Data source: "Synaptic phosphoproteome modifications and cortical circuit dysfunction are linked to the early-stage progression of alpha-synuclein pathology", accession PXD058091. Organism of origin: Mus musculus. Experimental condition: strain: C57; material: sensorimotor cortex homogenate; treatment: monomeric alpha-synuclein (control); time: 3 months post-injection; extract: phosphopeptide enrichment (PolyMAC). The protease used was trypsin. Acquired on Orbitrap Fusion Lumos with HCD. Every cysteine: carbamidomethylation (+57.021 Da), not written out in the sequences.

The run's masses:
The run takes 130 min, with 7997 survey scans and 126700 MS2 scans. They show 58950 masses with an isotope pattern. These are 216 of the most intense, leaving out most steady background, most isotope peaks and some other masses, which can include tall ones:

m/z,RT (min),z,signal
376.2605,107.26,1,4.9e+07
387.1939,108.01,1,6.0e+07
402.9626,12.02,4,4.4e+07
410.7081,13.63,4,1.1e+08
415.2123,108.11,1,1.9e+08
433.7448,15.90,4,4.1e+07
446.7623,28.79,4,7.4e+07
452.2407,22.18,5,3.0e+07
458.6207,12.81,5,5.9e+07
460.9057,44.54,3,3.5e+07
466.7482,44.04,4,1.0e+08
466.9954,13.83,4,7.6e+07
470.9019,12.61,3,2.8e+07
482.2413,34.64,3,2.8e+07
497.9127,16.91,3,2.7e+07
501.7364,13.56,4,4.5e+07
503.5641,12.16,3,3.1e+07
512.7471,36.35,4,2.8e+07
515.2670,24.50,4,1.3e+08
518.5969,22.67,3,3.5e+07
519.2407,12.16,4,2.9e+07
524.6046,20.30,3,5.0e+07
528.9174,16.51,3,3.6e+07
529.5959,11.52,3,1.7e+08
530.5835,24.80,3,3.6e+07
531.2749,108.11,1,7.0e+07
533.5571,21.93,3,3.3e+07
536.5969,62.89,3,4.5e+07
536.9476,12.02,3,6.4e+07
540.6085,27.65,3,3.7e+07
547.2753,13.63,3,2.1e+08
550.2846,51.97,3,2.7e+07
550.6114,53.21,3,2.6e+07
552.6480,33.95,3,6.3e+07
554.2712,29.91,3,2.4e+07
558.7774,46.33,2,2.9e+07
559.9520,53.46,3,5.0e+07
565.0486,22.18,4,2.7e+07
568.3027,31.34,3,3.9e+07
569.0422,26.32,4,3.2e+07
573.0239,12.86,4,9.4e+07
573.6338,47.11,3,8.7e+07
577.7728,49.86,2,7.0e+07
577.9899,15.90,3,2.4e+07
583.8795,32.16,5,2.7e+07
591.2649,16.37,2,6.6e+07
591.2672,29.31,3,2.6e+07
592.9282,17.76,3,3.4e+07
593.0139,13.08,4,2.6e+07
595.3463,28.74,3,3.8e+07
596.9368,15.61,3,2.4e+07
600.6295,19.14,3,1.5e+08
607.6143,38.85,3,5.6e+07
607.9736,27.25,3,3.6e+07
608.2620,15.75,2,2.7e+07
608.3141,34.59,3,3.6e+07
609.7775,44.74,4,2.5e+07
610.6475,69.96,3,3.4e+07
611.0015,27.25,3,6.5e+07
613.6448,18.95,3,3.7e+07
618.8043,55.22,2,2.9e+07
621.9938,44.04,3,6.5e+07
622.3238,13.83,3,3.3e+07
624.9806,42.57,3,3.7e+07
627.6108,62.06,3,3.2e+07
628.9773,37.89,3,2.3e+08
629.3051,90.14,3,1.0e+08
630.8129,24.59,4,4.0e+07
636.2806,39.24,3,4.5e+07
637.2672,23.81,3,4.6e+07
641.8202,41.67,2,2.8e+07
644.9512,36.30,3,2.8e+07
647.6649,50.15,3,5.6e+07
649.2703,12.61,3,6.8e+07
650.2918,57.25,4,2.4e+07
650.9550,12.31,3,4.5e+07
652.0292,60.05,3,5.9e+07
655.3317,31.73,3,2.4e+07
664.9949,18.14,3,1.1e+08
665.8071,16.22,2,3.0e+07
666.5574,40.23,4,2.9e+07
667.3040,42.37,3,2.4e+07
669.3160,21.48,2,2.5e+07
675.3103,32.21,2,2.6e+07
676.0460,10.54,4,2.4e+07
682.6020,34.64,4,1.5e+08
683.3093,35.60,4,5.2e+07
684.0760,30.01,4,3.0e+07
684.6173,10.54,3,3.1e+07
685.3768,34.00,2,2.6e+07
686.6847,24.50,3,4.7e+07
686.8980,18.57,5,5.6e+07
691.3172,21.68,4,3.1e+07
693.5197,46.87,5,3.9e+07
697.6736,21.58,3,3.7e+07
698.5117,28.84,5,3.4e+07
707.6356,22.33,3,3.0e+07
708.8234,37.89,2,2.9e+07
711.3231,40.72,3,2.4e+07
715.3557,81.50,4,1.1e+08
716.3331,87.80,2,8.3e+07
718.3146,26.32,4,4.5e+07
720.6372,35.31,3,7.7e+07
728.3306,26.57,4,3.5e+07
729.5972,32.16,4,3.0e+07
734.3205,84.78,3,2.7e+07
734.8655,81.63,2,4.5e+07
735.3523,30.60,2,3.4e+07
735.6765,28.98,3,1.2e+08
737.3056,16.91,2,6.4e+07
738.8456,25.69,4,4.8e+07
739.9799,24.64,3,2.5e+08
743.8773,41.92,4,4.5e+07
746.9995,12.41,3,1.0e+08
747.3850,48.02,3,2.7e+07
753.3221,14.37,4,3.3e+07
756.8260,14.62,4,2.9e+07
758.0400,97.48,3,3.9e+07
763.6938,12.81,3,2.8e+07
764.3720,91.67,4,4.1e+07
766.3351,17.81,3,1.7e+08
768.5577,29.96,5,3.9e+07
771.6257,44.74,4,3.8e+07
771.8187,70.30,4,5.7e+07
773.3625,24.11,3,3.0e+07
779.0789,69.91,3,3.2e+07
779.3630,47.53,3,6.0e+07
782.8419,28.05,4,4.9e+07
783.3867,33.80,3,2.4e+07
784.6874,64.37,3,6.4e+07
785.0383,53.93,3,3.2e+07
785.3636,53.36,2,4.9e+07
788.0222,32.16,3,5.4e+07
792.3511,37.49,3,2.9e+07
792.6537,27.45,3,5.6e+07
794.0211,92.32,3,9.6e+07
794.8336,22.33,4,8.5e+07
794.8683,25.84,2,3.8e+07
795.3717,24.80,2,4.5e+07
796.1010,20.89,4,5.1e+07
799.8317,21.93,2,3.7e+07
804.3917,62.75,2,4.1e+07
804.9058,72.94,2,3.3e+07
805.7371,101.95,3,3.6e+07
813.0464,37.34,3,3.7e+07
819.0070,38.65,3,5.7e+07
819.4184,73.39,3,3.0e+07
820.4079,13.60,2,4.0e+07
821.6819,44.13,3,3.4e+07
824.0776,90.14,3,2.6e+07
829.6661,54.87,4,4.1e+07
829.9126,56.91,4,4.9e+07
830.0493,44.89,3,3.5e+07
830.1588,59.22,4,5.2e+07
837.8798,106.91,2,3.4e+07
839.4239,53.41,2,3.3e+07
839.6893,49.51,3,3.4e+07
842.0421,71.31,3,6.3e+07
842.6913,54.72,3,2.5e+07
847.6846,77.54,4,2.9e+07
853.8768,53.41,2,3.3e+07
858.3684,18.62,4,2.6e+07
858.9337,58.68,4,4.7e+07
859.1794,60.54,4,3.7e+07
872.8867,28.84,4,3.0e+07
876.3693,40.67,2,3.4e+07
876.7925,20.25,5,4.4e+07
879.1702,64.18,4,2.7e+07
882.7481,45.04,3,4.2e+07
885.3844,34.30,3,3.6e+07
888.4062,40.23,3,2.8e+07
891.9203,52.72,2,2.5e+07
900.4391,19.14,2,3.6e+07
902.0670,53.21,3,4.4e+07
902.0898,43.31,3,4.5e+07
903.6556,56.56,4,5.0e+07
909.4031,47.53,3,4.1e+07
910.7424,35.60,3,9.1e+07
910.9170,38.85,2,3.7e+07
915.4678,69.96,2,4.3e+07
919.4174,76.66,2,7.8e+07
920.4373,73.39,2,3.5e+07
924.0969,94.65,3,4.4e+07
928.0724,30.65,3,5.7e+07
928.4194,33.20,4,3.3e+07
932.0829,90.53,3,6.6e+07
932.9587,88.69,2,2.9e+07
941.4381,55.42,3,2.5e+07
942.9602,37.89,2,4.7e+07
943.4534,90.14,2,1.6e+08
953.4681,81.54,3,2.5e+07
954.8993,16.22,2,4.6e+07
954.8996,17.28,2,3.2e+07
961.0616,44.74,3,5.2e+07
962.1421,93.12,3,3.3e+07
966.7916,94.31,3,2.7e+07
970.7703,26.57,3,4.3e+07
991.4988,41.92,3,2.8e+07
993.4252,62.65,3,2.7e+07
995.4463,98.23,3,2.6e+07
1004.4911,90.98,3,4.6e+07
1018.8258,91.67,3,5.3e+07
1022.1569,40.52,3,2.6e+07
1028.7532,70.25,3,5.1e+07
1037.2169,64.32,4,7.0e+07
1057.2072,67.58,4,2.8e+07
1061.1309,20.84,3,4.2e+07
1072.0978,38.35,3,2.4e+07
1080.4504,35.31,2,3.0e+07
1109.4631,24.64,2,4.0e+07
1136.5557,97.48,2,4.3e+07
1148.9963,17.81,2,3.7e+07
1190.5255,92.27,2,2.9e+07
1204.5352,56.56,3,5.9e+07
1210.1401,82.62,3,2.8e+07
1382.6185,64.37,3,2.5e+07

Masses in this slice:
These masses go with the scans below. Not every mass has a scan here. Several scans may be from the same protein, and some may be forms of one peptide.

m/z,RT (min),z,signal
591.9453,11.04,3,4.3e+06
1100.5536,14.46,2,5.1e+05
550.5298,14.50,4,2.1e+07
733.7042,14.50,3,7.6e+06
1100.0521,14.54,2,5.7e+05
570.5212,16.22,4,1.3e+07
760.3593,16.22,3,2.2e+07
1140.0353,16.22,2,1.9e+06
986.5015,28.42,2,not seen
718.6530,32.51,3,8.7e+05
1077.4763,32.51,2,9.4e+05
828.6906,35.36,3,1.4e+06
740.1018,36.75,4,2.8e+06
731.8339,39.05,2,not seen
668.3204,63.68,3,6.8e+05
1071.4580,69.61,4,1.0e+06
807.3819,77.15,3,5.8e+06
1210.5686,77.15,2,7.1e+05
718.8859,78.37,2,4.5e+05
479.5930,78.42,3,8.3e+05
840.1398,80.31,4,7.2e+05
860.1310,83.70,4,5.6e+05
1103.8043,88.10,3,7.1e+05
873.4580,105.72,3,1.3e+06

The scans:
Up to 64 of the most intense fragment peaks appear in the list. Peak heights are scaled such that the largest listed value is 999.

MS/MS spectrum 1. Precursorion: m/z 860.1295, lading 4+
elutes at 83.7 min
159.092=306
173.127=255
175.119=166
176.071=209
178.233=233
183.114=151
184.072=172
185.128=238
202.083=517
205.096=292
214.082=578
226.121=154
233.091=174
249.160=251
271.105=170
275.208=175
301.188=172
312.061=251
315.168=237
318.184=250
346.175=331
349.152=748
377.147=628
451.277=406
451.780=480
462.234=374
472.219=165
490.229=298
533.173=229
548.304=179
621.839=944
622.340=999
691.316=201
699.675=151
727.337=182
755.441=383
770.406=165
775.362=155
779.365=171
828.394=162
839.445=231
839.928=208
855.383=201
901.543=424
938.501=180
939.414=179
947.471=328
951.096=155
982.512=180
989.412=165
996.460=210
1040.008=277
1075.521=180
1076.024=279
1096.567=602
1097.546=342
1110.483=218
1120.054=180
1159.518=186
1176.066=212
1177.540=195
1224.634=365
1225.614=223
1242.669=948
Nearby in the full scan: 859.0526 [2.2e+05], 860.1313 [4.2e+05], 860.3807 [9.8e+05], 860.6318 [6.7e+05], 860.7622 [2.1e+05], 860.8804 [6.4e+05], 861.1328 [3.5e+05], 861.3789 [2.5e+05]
What it could be: {"S(+79.97)GSYLNSSINSAWSEHS(+79.97)LDPEDIRDELKK": "tentative, 40%", "SGS(+79.97)YLNSSINSAWSEHS(+79.97)LDPEDIRDELKK": "doubtful, 35%", "S(+79.97)GSYLNSSINSAWS(+79.97)EHSLDPEDIRDELKK": "doubtful, 5%", "SGS(+79.97)YLNSSINSAWS(+79.97)EHSLDPEDIRDELKK": "doubtful, 5%", "something else": "doubtful, 15%"}
Source protein: Metabotropic glycine receptor (Gpr158, Q8C419)
Explained peaks for the first candidate: imm. W (159.092), b3-H3PO4 (214.082), y2 (275.208), y7³⁺ (301.188), b3 (312.061), int. LNS (315.168), b4-H3PO4 (377.147), y7²⁺ (451.277), b5-H3PO4 (490.229), int. HS(+79.97)LD (533.173), y10²⁺ (621.839), y10²⁺ isotope (622.340), y13-H3PO4²⁺ (770.406), y7 (901.543), y17-H3PO4²⁺ (1040.008), y18-H3PO4²⁺ (1075.521), y18-H3PO4²⁺ isotope (1076.024), y19-NH3²⁺ (1159.518), y20-H3PO4²⁺ (1176.066), y10 (1242.669)

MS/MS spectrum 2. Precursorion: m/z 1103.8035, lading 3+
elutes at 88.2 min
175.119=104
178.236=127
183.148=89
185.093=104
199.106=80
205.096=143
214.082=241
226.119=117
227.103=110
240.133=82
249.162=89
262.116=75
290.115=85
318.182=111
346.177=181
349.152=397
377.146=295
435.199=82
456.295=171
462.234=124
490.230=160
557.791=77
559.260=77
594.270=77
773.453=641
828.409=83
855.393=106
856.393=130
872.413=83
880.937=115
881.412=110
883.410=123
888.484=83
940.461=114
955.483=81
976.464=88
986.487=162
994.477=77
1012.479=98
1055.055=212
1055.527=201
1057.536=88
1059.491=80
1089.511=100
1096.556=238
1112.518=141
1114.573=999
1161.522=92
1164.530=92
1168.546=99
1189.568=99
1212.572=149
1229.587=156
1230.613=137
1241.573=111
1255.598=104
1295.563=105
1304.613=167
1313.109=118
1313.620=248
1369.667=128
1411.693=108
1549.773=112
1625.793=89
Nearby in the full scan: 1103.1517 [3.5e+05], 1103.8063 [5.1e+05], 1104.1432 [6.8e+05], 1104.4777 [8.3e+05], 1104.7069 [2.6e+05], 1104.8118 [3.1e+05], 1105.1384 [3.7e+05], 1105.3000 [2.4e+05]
What it could be: {"SGS(+79.97)YLNSSINSAWSEHS(+79.97)LDPEDIRDELK": "doubtful, 10%", "S(+79.97)GSYLNSSINSAWSEHS(+79.97)LDPEDIRDELK": "doubtful, 10%", "SGS(+79.97)YLNSSINSAWS(+79.97)EHSLDPEDIRDELK": "doubtful, 10%", "S(+79.97)GSYLNSSINSAWS(+79.97)EHSLDPEDIRDELK": "doubtful, 10%", "something else": "tentative, 60%"}
Source protein: Metabotropic glycine receptor (Gpr158, Q8C419), if the peptide is right
Explained peaks for the first candidate: b3-H3PO4 (214.082), b4-H3PO4 (377.146), b5-H3PO4 (490.230), y9²⁺ (557.791), y6 (773.453), y7 (888.484), y9-H2O (1096.556), y9 (1114.573), y10-NH3 (1212.572), y22-H3PO4²⁺ (1255.598), y12-H3PO4 (1411.693)

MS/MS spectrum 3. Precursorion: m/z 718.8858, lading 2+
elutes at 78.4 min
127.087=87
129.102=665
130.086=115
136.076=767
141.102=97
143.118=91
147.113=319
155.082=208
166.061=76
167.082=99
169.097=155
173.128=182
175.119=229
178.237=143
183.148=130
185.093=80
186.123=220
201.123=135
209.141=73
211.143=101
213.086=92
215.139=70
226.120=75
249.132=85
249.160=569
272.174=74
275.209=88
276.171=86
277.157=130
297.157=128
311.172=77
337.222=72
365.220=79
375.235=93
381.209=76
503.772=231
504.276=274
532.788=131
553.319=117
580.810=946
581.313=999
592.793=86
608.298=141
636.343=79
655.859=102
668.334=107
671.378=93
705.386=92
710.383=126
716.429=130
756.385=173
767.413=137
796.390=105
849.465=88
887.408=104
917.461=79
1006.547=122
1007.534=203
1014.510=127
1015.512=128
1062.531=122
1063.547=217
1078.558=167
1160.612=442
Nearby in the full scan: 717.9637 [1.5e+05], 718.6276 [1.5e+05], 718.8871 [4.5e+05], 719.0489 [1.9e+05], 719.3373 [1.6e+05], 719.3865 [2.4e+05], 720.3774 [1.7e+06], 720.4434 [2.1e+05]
What it could be: {"YLPGPLQDMFKK": "confident, 99%"}
Source protein: Complexin-2 (Cplx2, P84086) (or a close relative)
Explained peaks: y1-H2O (129.102), y1-NH3 (130.086), imm. Y (136.076), y1 (147.113), a2 (249.160), y2 (275.209), b2 (277.157), int. LPGP (365.220), y8²⁺ (503.772), y8²⁺ isotope (504.276), y4 (553.319), y10²⁺ (580.810), y10²⁺ isotope (581.313), y5 (668.334), parent-NH3²⁺ (710.383), y6 (796.390), y8 (1006.547), b9 (1015.512), y9 (1063.547), y10 (1160.612)

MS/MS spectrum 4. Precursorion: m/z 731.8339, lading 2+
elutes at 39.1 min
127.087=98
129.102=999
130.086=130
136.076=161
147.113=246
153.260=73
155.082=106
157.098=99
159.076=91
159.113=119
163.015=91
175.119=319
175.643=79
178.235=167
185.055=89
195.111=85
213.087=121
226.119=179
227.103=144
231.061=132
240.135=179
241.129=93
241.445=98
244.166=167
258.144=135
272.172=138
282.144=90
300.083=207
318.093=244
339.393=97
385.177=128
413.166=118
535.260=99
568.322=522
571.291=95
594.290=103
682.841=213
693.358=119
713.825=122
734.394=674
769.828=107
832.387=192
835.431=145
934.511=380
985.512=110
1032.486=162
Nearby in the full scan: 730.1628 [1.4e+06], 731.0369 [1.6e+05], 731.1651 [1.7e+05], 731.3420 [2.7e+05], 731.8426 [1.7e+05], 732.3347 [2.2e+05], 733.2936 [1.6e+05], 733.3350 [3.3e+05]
What it could be: no peptide assigned

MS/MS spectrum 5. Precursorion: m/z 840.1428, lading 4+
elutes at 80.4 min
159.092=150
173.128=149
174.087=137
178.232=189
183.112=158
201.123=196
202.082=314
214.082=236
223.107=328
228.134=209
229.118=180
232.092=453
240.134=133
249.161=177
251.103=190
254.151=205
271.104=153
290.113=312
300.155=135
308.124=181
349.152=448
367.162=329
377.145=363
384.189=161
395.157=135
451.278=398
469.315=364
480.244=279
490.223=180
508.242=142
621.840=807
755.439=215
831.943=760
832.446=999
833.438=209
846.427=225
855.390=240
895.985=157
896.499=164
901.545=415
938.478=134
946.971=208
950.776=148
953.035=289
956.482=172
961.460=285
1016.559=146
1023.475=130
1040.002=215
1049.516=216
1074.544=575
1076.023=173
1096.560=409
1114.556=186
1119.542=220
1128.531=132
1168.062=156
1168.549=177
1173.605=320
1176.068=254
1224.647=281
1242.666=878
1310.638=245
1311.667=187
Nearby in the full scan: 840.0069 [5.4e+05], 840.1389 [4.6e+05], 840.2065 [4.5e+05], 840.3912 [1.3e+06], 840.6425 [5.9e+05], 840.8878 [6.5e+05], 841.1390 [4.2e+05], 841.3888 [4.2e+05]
What it could be: {"SGSYLNSSINSAWS(+79.97)EHSLDPEDIRDELKK": "tentative, 55%", "SGSYLNSSINSAWSEHS(+79.97)LDPEDIRDELKK": "doubtful, 30%"}
Source protein: Metabotropic glycine receptor (Gpr158, Q8C419)
Explained peaks for the first candidate: imm. W (159.092), b3-H2O (214.082), b3 (232.092), int. GSY-H2O (290.113), int. GSY (308.124), a4 (367.162), b4-H2O (377.145), b4 (395.157), y7²⁺ (451.278), a5 (480.244), b5-H2O (490.223), b5 (508.242), y10²⁺ (621.840), y7 (901.545), y16-H3PO4²⁺ (946.971), y24³⁺ (950.776), b10 (1023.475), y17-H3PO4²⁺ (1040.002), y20-H3PO4²⁺ (1176.068), y10-H2O (1224.647), y10 (1242.666)

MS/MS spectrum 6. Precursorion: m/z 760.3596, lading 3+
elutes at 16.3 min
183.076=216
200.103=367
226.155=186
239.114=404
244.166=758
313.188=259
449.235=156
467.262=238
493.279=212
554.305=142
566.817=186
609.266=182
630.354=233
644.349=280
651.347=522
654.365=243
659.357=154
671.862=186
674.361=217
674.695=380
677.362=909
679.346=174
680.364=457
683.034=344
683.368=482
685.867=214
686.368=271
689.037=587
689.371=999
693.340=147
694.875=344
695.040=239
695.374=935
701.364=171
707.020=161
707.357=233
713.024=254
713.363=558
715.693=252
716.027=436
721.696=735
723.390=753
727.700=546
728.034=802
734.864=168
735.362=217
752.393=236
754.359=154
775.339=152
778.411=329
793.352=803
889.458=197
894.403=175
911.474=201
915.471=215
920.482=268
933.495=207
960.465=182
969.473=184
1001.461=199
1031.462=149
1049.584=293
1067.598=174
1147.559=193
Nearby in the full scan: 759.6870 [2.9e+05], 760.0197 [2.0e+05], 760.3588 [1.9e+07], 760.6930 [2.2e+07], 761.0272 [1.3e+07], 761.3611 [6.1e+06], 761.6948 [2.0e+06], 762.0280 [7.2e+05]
What it could be: {"AQGQIRS(+79.97)PTKTHTPSPTS(+79.97)PK": "fairly confident, 95%"}
Source protein: Adenylyl cyclase-associated protein 2 (Cap2, Q9CYT6)
Explained peaks: b2-NH3 (183.076), b2 (200.103), y2-H2O (226.155), b3-H2O (239.114), y2 (244.166), y3-H3PO4 (313.188), y5 (609.266), b12-H3PO4²⁺ (644.349), b6 (654.365), b12²⁺ (693.340), b13-H3PO4²⁺ (694.875), y7-H3PO4 (695.374), b7-H3PO4 (723.390), parent-H3PO4³⁺ (727.700), parent-H3PO4³⁺ isotope (728.034), b13-H2O²⁺ (734.864), b13-H2O²⁺ isotope (735.362), parent-H2O³⁺ (754.359), y7-H2O (775.339), y7 (793.352), y8 (894.403), b18-H3PO4²⁺ (969.473), b9-H2O (1001.461), y9 (1031.462), b10-H3PO4 (1049.584), b10 (1147.559)

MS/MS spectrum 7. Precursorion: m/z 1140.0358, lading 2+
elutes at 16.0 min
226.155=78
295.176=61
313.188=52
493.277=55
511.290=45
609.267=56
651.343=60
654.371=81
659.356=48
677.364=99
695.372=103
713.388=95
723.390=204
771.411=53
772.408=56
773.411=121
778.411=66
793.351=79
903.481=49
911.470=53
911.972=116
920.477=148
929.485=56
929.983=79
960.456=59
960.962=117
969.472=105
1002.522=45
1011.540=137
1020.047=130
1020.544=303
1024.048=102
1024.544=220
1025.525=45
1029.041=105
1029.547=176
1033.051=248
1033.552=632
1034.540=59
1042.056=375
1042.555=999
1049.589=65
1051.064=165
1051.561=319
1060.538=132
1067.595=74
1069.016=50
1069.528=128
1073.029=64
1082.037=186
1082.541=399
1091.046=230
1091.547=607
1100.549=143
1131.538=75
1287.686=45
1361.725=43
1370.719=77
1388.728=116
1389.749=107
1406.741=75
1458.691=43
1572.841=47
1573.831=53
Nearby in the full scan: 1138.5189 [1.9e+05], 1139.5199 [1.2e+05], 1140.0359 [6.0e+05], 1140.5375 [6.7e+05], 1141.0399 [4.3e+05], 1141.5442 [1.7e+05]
The same neutral mass as scan 6, at another charge and at about the same time. The peaks in common include scan 6's b6, y5 and y7.
What it could be: {"AQGQIRS(+79.97)PTKTHTPSPTS(+79.97)PK": "tentative, 60%", "AQGQIRSPTKTHT(+79.97)PSPTS(+79.97)PK": "doubtful, 20%", "something else": "doubtful, 20%"}
Source protein: Adenylyl cyclase-associated protein 2 (Cap2, Q9CYT6), if the peptide is right
Explained peaks for the first candidate: y2-H2O (226.155), y3-H3PO4 (313.188), y5-H3PO4 (511.290), y5 (609.267), b6 (654.371), y7-H3PO4 (695.372), b7-H3PO4 (723.390), y7 (793.351), b18-H3PO4²⁺ (969.472), y10-H3PO4 (1034.540), b10-H3PO4 (1049.589), parent-H3PO4²⁺ (1091.046), parent-NH3²⁺ (1131.538), b12-H3PO4 (1287.686), b13-H3PO4 (1388.728), y13 (1458.691), b15-H3PO4 (1572.841), b15-H3PO4 isotope (1573.831)

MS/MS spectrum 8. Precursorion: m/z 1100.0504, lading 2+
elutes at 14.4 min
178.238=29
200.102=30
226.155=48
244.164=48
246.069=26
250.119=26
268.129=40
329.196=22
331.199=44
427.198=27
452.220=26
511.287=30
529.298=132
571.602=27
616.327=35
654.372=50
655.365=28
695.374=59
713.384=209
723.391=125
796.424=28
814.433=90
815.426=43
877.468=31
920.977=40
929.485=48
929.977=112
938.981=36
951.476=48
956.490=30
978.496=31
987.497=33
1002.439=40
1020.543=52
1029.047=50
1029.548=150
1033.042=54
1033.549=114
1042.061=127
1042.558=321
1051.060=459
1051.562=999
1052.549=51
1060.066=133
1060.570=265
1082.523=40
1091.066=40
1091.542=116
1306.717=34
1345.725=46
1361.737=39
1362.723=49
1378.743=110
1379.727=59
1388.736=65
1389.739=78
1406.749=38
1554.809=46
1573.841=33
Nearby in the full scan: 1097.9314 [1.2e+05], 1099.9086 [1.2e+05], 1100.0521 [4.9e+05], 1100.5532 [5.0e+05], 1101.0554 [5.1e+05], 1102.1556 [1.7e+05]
Compared with scan 6, this peptide measures about 79.97 Da lighter. The peaks in common include scan 6's b2, b6 and y2. Moved by the same mass: that scan's y5 to 529.298, y7 to 713.384, y8 to 814.433, y9 to 951.476.
What it could be: {"AQGQIRS(+79.97)PTKTHTPSPTSPK": "confident, 98%"}
Source protein: Adenylyl cyclase-associated protein 2 (Cap2, Q9CYT6)
Explained peaks: b2 (200.102), y2-H2O (226.155), y2 (244.164), y3 (331.199), y5-H2O (511.287), y5 (529.298), y6 (616.327), b6 (654.372), y7-H2O (695.374), y7 (713.384), b7-H3PO4 (723.391), y8-H2O (796.424), y8 (814.433), b18-H3PO4²⁺ (929.485), y9 (951.476), b9-NH3 (1002.439), parent-H3PO4²⁺ (1051.060), parent-H3PO4²⁺ isotope (1051.562), y10 (1052.549), parent-H2O²⁺ (1091.066), parent-NH3²⁺ (1091.542), y13 (1378.743), b13-H3PO4 (1388.736), b13-H3PO4 isotope (1389.739)

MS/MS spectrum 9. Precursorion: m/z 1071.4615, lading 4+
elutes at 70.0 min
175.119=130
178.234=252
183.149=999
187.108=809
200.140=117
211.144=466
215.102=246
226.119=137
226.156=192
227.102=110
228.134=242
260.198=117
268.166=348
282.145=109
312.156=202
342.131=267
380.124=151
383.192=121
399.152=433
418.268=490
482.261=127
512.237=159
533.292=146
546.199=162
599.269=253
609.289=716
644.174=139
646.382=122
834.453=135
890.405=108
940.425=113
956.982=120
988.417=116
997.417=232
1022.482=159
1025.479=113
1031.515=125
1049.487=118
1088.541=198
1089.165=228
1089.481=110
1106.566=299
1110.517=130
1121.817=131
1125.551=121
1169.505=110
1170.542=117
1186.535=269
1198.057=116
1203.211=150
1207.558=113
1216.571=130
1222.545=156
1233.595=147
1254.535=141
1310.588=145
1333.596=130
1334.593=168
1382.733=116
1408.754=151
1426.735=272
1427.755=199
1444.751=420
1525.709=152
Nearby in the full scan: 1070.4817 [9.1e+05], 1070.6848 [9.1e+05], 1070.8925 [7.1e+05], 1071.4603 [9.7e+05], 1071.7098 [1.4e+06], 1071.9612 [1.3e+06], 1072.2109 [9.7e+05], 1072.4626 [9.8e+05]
What it could be: {"DVPLGPEDPKEEDGSFDYS(+79.97)DEDNKPLQGS(+79.97)QTSLDGTIK": "doubtful, 35%", "DVPLGPEDPKEEDGS(+79.97)FDYSDEDNKPLQGS(+79.97)QTSLDGTIK": "doubtful, 25%", "DVPLGPEDPKEEDGSFDY(+79.97)SDEDNKPLQGS(+79.97)QTSLDGTIK": "doubtful, 15%", "something else": "doubtful, 25%"}
Source protein: Neurofascin (Nfasc, Q810U3), if the peptide is right
Explained peaks for the first candidate: a2 (187.108), b2 (215.102), y2 (260.198), int. PLG (268.166), b3 (312.156), int. PED (342.131), int. GPED (399.152), y4 (418.268), b5 (482.261), y5 (533.292), int. PKEED (599.269), int. PLGPED (609.289), y6 (646.382), y8 (834.453), y18-H3PO4²⁺ (956.982), b10-NH3 (1031.515), y11-H3PO4 (1088.541), y29³⁺ (1121.817), y11-NH3 (1169.505), y11 (1186.535), y23-H3PO4²⁺ (1310.588), y14-H3PO4 (1426.735)

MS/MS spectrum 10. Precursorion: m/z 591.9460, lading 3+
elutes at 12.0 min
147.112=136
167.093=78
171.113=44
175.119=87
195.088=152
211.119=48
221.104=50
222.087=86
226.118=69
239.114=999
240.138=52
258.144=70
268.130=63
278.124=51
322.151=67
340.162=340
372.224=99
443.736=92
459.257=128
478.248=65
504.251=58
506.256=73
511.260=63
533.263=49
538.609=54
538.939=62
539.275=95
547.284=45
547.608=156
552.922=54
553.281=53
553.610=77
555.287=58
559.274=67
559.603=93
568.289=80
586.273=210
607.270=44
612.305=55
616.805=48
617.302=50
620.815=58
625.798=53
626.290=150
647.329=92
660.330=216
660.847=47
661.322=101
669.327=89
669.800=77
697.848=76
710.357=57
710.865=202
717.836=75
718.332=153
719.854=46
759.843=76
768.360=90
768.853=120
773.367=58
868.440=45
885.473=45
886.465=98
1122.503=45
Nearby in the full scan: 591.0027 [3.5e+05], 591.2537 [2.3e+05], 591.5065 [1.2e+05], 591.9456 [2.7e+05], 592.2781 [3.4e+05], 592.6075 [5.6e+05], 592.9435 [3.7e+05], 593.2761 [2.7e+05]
What it could be: {"THTPSPTS(+79.97)PKSNSPQK": "leaning, 80%", "THTPS(+79.97)PTSPKSNSPQK": "doubtful, 10%", "THTPSPT(+79.97)SPKSNSPQK": "doubtful, 5%"}
Source protein: Adenylyl cyclase-associated protein 2 (Cap2, Q9CYT6)
Explained peaks for the first candidate: y1 (147.112), a2 (211.119), b2-H2O (221.104), int. PQ (226.118), b2 (239.114), y2-NH3 (258.144), b3-H2O (322.151), b3 (340.162), y3 (372.224), y4 (459.257), y5-H2O (555.287), parent-NH3³⁺ (586.273), y11²⁺ (625.798), y6 (660.330), y13²⁺ (717.836), y14-NH3²⁺ (759.843), y14²⁺ (768.360), y8 (885.473)

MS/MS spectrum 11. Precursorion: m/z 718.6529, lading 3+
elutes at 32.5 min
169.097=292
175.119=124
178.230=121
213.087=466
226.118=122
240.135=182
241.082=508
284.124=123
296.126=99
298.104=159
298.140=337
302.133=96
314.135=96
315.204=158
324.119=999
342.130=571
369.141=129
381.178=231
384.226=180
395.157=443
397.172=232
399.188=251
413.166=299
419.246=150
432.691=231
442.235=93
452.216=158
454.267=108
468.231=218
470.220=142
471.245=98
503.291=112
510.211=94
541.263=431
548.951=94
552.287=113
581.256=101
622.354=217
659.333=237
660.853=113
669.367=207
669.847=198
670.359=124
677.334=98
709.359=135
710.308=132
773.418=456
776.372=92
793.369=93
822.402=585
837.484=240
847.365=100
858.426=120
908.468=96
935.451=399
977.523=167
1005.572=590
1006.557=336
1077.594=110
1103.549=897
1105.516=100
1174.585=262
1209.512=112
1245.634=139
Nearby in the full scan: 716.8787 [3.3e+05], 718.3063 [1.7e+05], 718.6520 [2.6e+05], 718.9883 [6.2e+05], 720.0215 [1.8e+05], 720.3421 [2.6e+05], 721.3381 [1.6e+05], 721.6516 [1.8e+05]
What it could be: {"(+42.01)-S(+79.97)ETAPAETAAPAPVEKS(+79.97)PAK": "fairly confident, 85%", "(+42.01)-SET(+79.97)APAETAAPAPVEKS(+79.97)PAK": "doubtful, 15%"}
Source protein: Histone H1.5 (H1-5, P43276)
Explained peaks for the first candidate: int. AP (169.097), int. APA (240.135), b2-H3PO4 (241.082), int. ETA-H2O (284.124), int. PAE (298.140), int. ETA (302.133), y3 (315.204), b3-H3PO4 (342.130), y4-H3PO4 (384.226), int. ETAP (399.188), b4-H3PO4 (413.166), y8-H3PO4²⁺ (419.246), int. PVEK (454.267), y8²⁺ (468.231), int. PAETA (470.220), y10-H3PO4²⁺ (503.291), b5-H3PO4 (510.211), int. PAETAA (541.263), y10²⁺ (552.287), b6-H3PO4 (581.256), int. PAPVEK (622.354), b7-H3PO4 (710.308), y16-H3PO4²⁺ (773.418), y16²⁺ (822.402), y8-H3PO4 (837.484), y8 (935.451), y10-H3PO4 (1005.572), y10 (1103.549), y11 (1174.585), y12 (1245.634)

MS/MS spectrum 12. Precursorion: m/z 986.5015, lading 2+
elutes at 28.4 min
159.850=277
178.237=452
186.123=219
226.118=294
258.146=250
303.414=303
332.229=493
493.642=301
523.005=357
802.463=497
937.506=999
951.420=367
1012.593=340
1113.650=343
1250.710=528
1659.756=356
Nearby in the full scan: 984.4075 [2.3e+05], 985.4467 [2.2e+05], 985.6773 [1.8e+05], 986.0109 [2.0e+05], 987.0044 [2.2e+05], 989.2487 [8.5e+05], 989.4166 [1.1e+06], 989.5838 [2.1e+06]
What it could be: {"SNS(+79.97)PQKHTPVLELEGKK": "tentative, 55%", "S(+79.97)NSPQKHTPVLELEGKK": "doubtful, 30%"}
Source protein: Adenylyl cyclase-associated protein 2 (Cap2, Q9CYT6)
Explained peaks for the first candidate: int. GK (186.123), int. PQ (226.118), y3 (332.229), y14²⁺ (802.463), parent-H3PO4²⁺ (937.506), y10 (1113.650), y11 (1250.710)

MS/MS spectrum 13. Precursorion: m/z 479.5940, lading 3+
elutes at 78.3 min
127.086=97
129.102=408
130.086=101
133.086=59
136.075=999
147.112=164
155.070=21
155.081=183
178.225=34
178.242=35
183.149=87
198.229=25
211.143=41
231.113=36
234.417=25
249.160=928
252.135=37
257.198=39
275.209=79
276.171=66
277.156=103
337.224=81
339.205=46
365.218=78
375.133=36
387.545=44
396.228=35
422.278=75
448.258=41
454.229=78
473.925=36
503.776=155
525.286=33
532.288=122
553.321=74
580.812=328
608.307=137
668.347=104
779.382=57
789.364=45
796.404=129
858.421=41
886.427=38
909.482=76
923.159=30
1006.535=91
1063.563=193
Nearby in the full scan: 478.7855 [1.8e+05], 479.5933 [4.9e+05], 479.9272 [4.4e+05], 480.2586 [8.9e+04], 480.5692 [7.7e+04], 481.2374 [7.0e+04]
Same neutral mass as scan 3, at another charge and at about the same time. Recurring here: scan 3's y2, y4, y5, y6, y8, y8²⁺, y9 and y10²⁺.
What it could be: {"YLPGPLQDMFKK": "confident, 99%"}
Source protein: Complexin-2 (Cplx2, P84086) (or a close relative)
Explained peaks: int. PG-CO (127.086), y1-H2O (129.102), y1-NH3 (130.086), imm. Y (136.075), y1 (147.112), int. PG (155.081), int. LP-CO (183.149), int. LP (211.143), a2 (249.160), int. PGP (252.135), y2-H2O (257.198), y2 (275.209), int. FK (276.171), b2 (277.156), int. PLQ (339.205), int. LPGP (365.218), int. QDM (375.133), y10³⁺ (387.545), int. GPLQ (396.228), y3 (422.278), int. PLQD (454.229), parent-NH3³⁺ (473.925), y8²⁺ (503.776), y9²⁺ (532.288), y4 (553.321), y10²⁺ (580.812), int. PGPLQD (608.307), y5 (668.347), y6-NH3 (779.382), y6 (796.404), y7 (909.482), y8 (1006.535), y9 (1063.563)

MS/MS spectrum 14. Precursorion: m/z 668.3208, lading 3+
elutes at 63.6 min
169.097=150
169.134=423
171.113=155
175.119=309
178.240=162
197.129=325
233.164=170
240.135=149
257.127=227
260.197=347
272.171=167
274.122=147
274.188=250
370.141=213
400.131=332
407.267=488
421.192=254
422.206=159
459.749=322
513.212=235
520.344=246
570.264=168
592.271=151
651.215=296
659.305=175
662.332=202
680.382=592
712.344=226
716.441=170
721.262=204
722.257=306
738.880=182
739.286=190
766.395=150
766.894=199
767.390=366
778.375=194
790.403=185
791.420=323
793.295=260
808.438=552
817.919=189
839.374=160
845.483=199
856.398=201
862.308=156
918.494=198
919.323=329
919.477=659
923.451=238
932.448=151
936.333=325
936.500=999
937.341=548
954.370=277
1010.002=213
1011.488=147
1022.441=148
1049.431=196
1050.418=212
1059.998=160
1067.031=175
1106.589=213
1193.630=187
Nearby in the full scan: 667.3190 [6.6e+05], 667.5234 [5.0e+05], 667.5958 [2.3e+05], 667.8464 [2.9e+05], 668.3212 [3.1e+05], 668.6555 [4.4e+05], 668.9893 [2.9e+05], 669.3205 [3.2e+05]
What it could be: {"QRS(+79.97)SEAASGIQQCLFLK": "tentative, 50%", "QRSS(+79.97)EAASGIQQCLFLK": "tentative, 45%"}
Source protein: E3 ubiquitin-protein ligase TRIM32 (Trim32, Q8CH72)
Explained peaks for the first candidate: int. GI (171.113), int. QQ (257.127), y2 (260.197), int. CL (274.122), b6²⁺ (370.141), y3 (407.267), int. CLF (421.192), y4 (520.344), b5-H3PO4 (570.264), b5-NH3 (651.215), y5 (680.382), b7-H3PO4 (712.344), b6-H2O (721.262), b6-NH3 (722.257), b6 (739.286), y14-H2O²⁺ (767.390), y6-NH3 (791.420), b7-NH3 (793.295), y6 (808.438), b9-H3PO4 (856.398), y7-NH3 (919.477), y7 (936.500), b9-NH3 (937.341), b9 (954.370), b10-H2O (1049.431), b10-NH3 (1050.418), y9 (1106.589), y10 (1193.630)

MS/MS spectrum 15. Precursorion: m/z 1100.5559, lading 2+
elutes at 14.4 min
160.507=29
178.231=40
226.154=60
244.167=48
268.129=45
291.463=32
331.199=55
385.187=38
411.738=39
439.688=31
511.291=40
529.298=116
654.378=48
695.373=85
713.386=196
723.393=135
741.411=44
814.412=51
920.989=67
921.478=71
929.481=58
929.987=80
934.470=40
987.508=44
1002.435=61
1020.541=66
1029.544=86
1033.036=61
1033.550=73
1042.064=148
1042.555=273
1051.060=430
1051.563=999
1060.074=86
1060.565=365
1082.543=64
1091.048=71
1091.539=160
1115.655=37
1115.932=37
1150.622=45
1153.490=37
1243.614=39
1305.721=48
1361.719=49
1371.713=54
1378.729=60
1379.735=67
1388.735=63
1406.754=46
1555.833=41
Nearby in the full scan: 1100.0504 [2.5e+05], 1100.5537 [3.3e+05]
What it could be: {"AQGQIRSPTKTHT(+79.97)PSPTSPK isolated at M+1": "tentative, 55%", "AQGQIRSPTKTHTPS(+79.97)PTSPK isolated at M+1": "doubtful, 25%", "AQGQIRS(+79.97)PTKTHTPSPTSPK isolated at M+1": "doubtful, 10%", "something else": "doubtful, 10%"}
Source protein: Adenylyl cyclase-associated protein 2 (Cap2, Q9CYT6)
Explained peaks for the first candidate: y2-H2O (226.154), y2 (244.167), y3 (331.199), b4 (385.187), y5-H2O (511.291), y5 (529.298), b6 (654.378), y7-H2O (695.373), y7 (713.386), b7-H2O (723.393), b7 (741.411), b9-H2O (921.478), b18-H3PO4²⁺ (929.481), b18-H3PO4²⁺ isotope (929.987), parent-H3PO4²⁺ (1051.060), parent-H3PO4²⁺ isotope (1051.563), parent-H2O²⁺ (1091.048), parent-NH3²⁺ (1091.539), b11-H2O (1150.622), b12 (1305.721), b13-H3PO4 (1388.735)

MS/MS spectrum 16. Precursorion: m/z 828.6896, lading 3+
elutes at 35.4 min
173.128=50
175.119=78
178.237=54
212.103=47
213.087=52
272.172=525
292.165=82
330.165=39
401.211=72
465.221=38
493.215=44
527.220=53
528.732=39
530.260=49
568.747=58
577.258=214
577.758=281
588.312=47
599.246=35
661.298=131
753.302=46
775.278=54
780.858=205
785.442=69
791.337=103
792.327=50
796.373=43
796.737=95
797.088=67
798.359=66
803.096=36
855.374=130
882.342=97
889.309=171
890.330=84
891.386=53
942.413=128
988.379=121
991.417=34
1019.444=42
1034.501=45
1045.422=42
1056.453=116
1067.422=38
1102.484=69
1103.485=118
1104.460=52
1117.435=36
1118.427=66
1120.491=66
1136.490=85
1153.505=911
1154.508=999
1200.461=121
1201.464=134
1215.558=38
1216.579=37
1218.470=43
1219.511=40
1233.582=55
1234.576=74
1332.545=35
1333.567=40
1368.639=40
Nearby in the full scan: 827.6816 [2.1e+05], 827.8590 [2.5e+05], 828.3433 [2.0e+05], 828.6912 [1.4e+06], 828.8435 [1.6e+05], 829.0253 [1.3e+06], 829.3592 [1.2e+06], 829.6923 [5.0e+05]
What it could be: {"KYSNS(+79.97)DNVETIPNSGHMEEPR": "tentative, 50%", "KYS(+79.97)NSDNVETIPNSGHMEEPR": "tentative, 50%"}
Source protein: Metabotropic glycine receptor (Gpr158, Q8C419)
Explained peaks for the first candidate: y1 (175.119), int. PN (212.103), y2 (272.172), b2 (292.165), int. VET (330.165), y3 (401.211), int. PNSGH (493.215), y9²⁺ (528.732), y4 (530.260), y10-NH3²⁺ (568.747), y10²⁺ (577.258), y10²⁺ isotope (577.758), y5 (661.298), b7-H3PO4 (791.337), y6 (798.359), y7 (855.374), b7 (889.309), y8 (942.413), b8 (988.379), b9-H3PO4 (1019.444), y9 (1056.453), b10-H3PO4 (1120.491), y10-NH3 (1136.490), y10 (1153.505), y10 isotope (1154.508), b10-H2O (1200.461), b10-H2O isotope (1201.464), b10 (1218.470), b11-H3PO4 (1233.582), b11-H3PO4 isotope (1234.576)

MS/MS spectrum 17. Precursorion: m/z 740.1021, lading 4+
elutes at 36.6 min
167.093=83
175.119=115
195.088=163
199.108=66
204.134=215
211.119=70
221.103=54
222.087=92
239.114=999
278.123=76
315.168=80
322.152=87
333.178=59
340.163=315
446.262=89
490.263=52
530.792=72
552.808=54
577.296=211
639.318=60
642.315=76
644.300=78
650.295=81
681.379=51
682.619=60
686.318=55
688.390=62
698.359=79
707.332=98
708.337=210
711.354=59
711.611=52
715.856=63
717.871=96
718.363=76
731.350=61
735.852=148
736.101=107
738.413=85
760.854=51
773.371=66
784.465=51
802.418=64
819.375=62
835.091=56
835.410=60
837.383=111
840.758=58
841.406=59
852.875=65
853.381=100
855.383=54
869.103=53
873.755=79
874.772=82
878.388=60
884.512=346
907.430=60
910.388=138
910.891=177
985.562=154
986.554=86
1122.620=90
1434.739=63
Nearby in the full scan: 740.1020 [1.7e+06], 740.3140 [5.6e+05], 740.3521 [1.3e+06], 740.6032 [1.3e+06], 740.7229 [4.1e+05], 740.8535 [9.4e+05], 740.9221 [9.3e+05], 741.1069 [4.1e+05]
What it could be: {"THTPSPTS(+79.97)PKSNS(+79.97)PQKHTPVLELEGK": "doubtful, 25%", "THTPS(+79.97)PTS(+79.97)PKSNSPQKHTPVLELEGK": "doubtful, 15%", "THTPS(+79.97)PTSPKSNS(+79.97)PQKHTPVLELEGK": "doubtful, 15%", "THTPSPTSPKS(+79.97)NS(+79.97)PQKHTPVLELEGK": "doubtful, 10%", "something else": "doubtful, 35%"}
Source protein: Adenylyl cyclase-associated protein 2 (Cap2, Q9CYT6), if the peptide is right
Explained peaks for the first candidate: y3²⁺ (167.093), int. TP (199.108), y2 (204.134), a2 (211.119), b2-H2O (221.103), b2 (239.114), y3-H2O (315.168), b3-H2O (322.152), y3 (333.178), b3 (340.163), y4 (446.262), y10-H2O²⁺ (552.808), y12-NH3²⁺ (681.379), y6 (688.390), parent-NH3⁴⁺ (735.852), parent-NH3⁴⁺ isotope (736.101), y13²⁺ (738.413), y8 (884.512), y9 (985.562), y10 (1122.620)

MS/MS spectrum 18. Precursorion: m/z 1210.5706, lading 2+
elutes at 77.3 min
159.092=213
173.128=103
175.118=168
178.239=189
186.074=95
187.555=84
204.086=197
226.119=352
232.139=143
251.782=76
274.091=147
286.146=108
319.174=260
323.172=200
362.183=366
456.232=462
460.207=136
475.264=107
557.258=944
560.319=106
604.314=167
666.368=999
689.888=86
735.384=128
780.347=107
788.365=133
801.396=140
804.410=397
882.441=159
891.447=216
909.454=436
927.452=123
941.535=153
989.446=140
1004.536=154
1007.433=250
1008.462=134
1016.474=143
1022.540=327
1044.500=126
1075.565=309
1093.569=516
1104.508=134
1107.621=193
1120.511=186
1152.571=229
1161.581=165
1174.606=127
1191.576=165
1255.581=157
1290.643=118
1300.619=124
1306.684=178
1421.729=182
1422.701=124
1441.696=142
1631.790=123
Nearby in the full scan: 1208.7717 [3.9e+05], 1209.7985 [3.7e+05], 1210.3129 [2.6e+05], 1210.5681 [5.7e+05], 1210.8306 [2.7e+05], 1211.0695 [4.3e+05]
What it could be: {"LSWGTENLDNVALSSS(+79.97)PIHSGR": "fairly confident, 95%"}
Source protein: Ankyrin 2, brain (Ank2, A0A1D5RLB2)
Explained peaks: imm. W (159.092), a2 (173.128), y1 (175.118), y2 (232.139), y3 (319.174), y4 (456.232), y6 (666.368), y7-H3PO4 (735.384), b7 (788.365), y9-H3PO4 (909.454), y9 (1007.433), y19-H2O²⁺ (1008.462), b9 (1016.474), y10-H3PO4 (1022.540), y11-H3PO4 (1093.569), y10 (1120.511), parent-H3PO4²⁺ (1161.581), y12 (1290.643), b12 (1300.619), y13-H3PO4 (1306.684), y14-H3PO4 (1421.729)

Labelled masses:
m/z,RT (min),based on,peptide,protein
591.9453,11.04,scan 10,THTPSPTS(+79.97)PKSNSPQK (site uncertain),Cap2
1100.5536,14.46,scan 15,AQGQIRSPTKTHT(+79.97)PSPTSPK isolated at M+1 (site uncertain),Cap2
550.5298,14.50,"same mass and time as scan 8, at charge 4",AQGQIRS(+79.97)PTKTHTPSPTSPK,Cap2
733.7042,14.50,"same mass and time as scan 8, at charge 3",AQGQIRS(+79.97)PTKTHTPSPTSPK,Cap2
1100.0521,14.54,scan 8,AQGQIRS(+79.97)PTKTHTPSPTSPK,Cap2
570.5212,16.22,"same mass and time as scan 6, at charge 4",AQGQIRS(+79.97)PTKTHTPSPTS(+79.97)PK,Cap2
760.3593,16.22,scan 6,AQGQIRS(+79.97)PTKTHTPSPTS(+79.97)PK,Cap2
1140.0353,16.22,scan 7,AQGQIRS(+79.97)PTKTHTPSPTS(+79.97)PK (uncertain),"Cap2, if the peptide is right"
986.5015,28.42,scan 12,SNS(+79.97)PQKHTPVLELEGKK (site uncertain),Cap2
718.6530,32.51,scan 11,(+42.01)-S(+79.97)ETAPAETAAPAPVEKS(+79.97)PAK (site uncertain),H1-5
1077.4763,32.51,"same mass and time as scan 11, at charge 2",(+42.01)-S(+79.97)ETAPAETAAPAPVEKS(+79.97)PAK (site uncertain),H1-5
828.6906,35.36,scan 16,KYSNS(+79.97)DNVETIPNSGHMEEPR (site uncertain),Gpr158
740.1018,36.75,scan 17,THTPSPTS(+79.97)PKSNS(+79.97)PQKHTPVLELEGK (only a guess),"Cap2, if the peptide is right"
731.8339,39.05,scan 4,unknown,-
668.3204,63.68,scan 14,QRS(+79.97)SEAASGIQQCLFLK (site uncertain),Trim32
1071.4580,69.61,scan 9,DVPLGPEDPKEEDGSFDYS(+79.97)DEDNKPLQGS(+79.97)QTSLDGTIK (only a guess),"Nfasc, if the peptide is right"
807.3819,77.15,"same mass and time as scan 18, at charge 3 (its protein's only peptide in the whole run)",LSWGTENLDNVALSSS(+79.97)PIHSGR,Ank2 (rests on one peptide)
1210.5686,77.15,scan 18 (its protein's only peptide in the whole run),LSWGTENLDNVALSSS(+79.97)PIHSGR,Ank2 (rests on one peptide)
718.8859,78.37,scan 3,YLPGPLQDMFKK,Cplx2 (or a close relative)
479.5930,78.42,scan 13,YLPGPLQDMFKK,Cplx2 (or a close relative)
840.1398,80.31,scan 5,SGSYLNSSINSAWS(+79.97)EHSLDPEDIRDELKK (site uncertain),Gpr158
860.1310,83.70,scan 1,S(+79.97)GSYLNSSINSAWSEHS(+79.97)LDPEDIRDELKK (site uncertain),Gpr158
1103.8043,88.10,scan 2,SGS(+79.97)YLNSSINSAWSEHS(+79.97)LDPEDIRDELK (only a guess),"Gpr158, if the peptide is right"
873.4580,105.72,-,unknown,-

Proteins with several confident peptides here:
- Scans 1, 5 and 16: 2 peptides of Metabotropic glycine receptor (Gpr158, Q8C419). These scans cover residues 692-720 and 942-962 of its 1200 residues. Scan 2 may belong here too.
- Scans 6, 8, 10, 12 and 15: 3 peptides of Adenylyl cyclase-associated protein 2 (Cap2, Q9CYT6). These scans cover residues 294-330 of its 476 residues. Scans 7 and 17 may belong here too.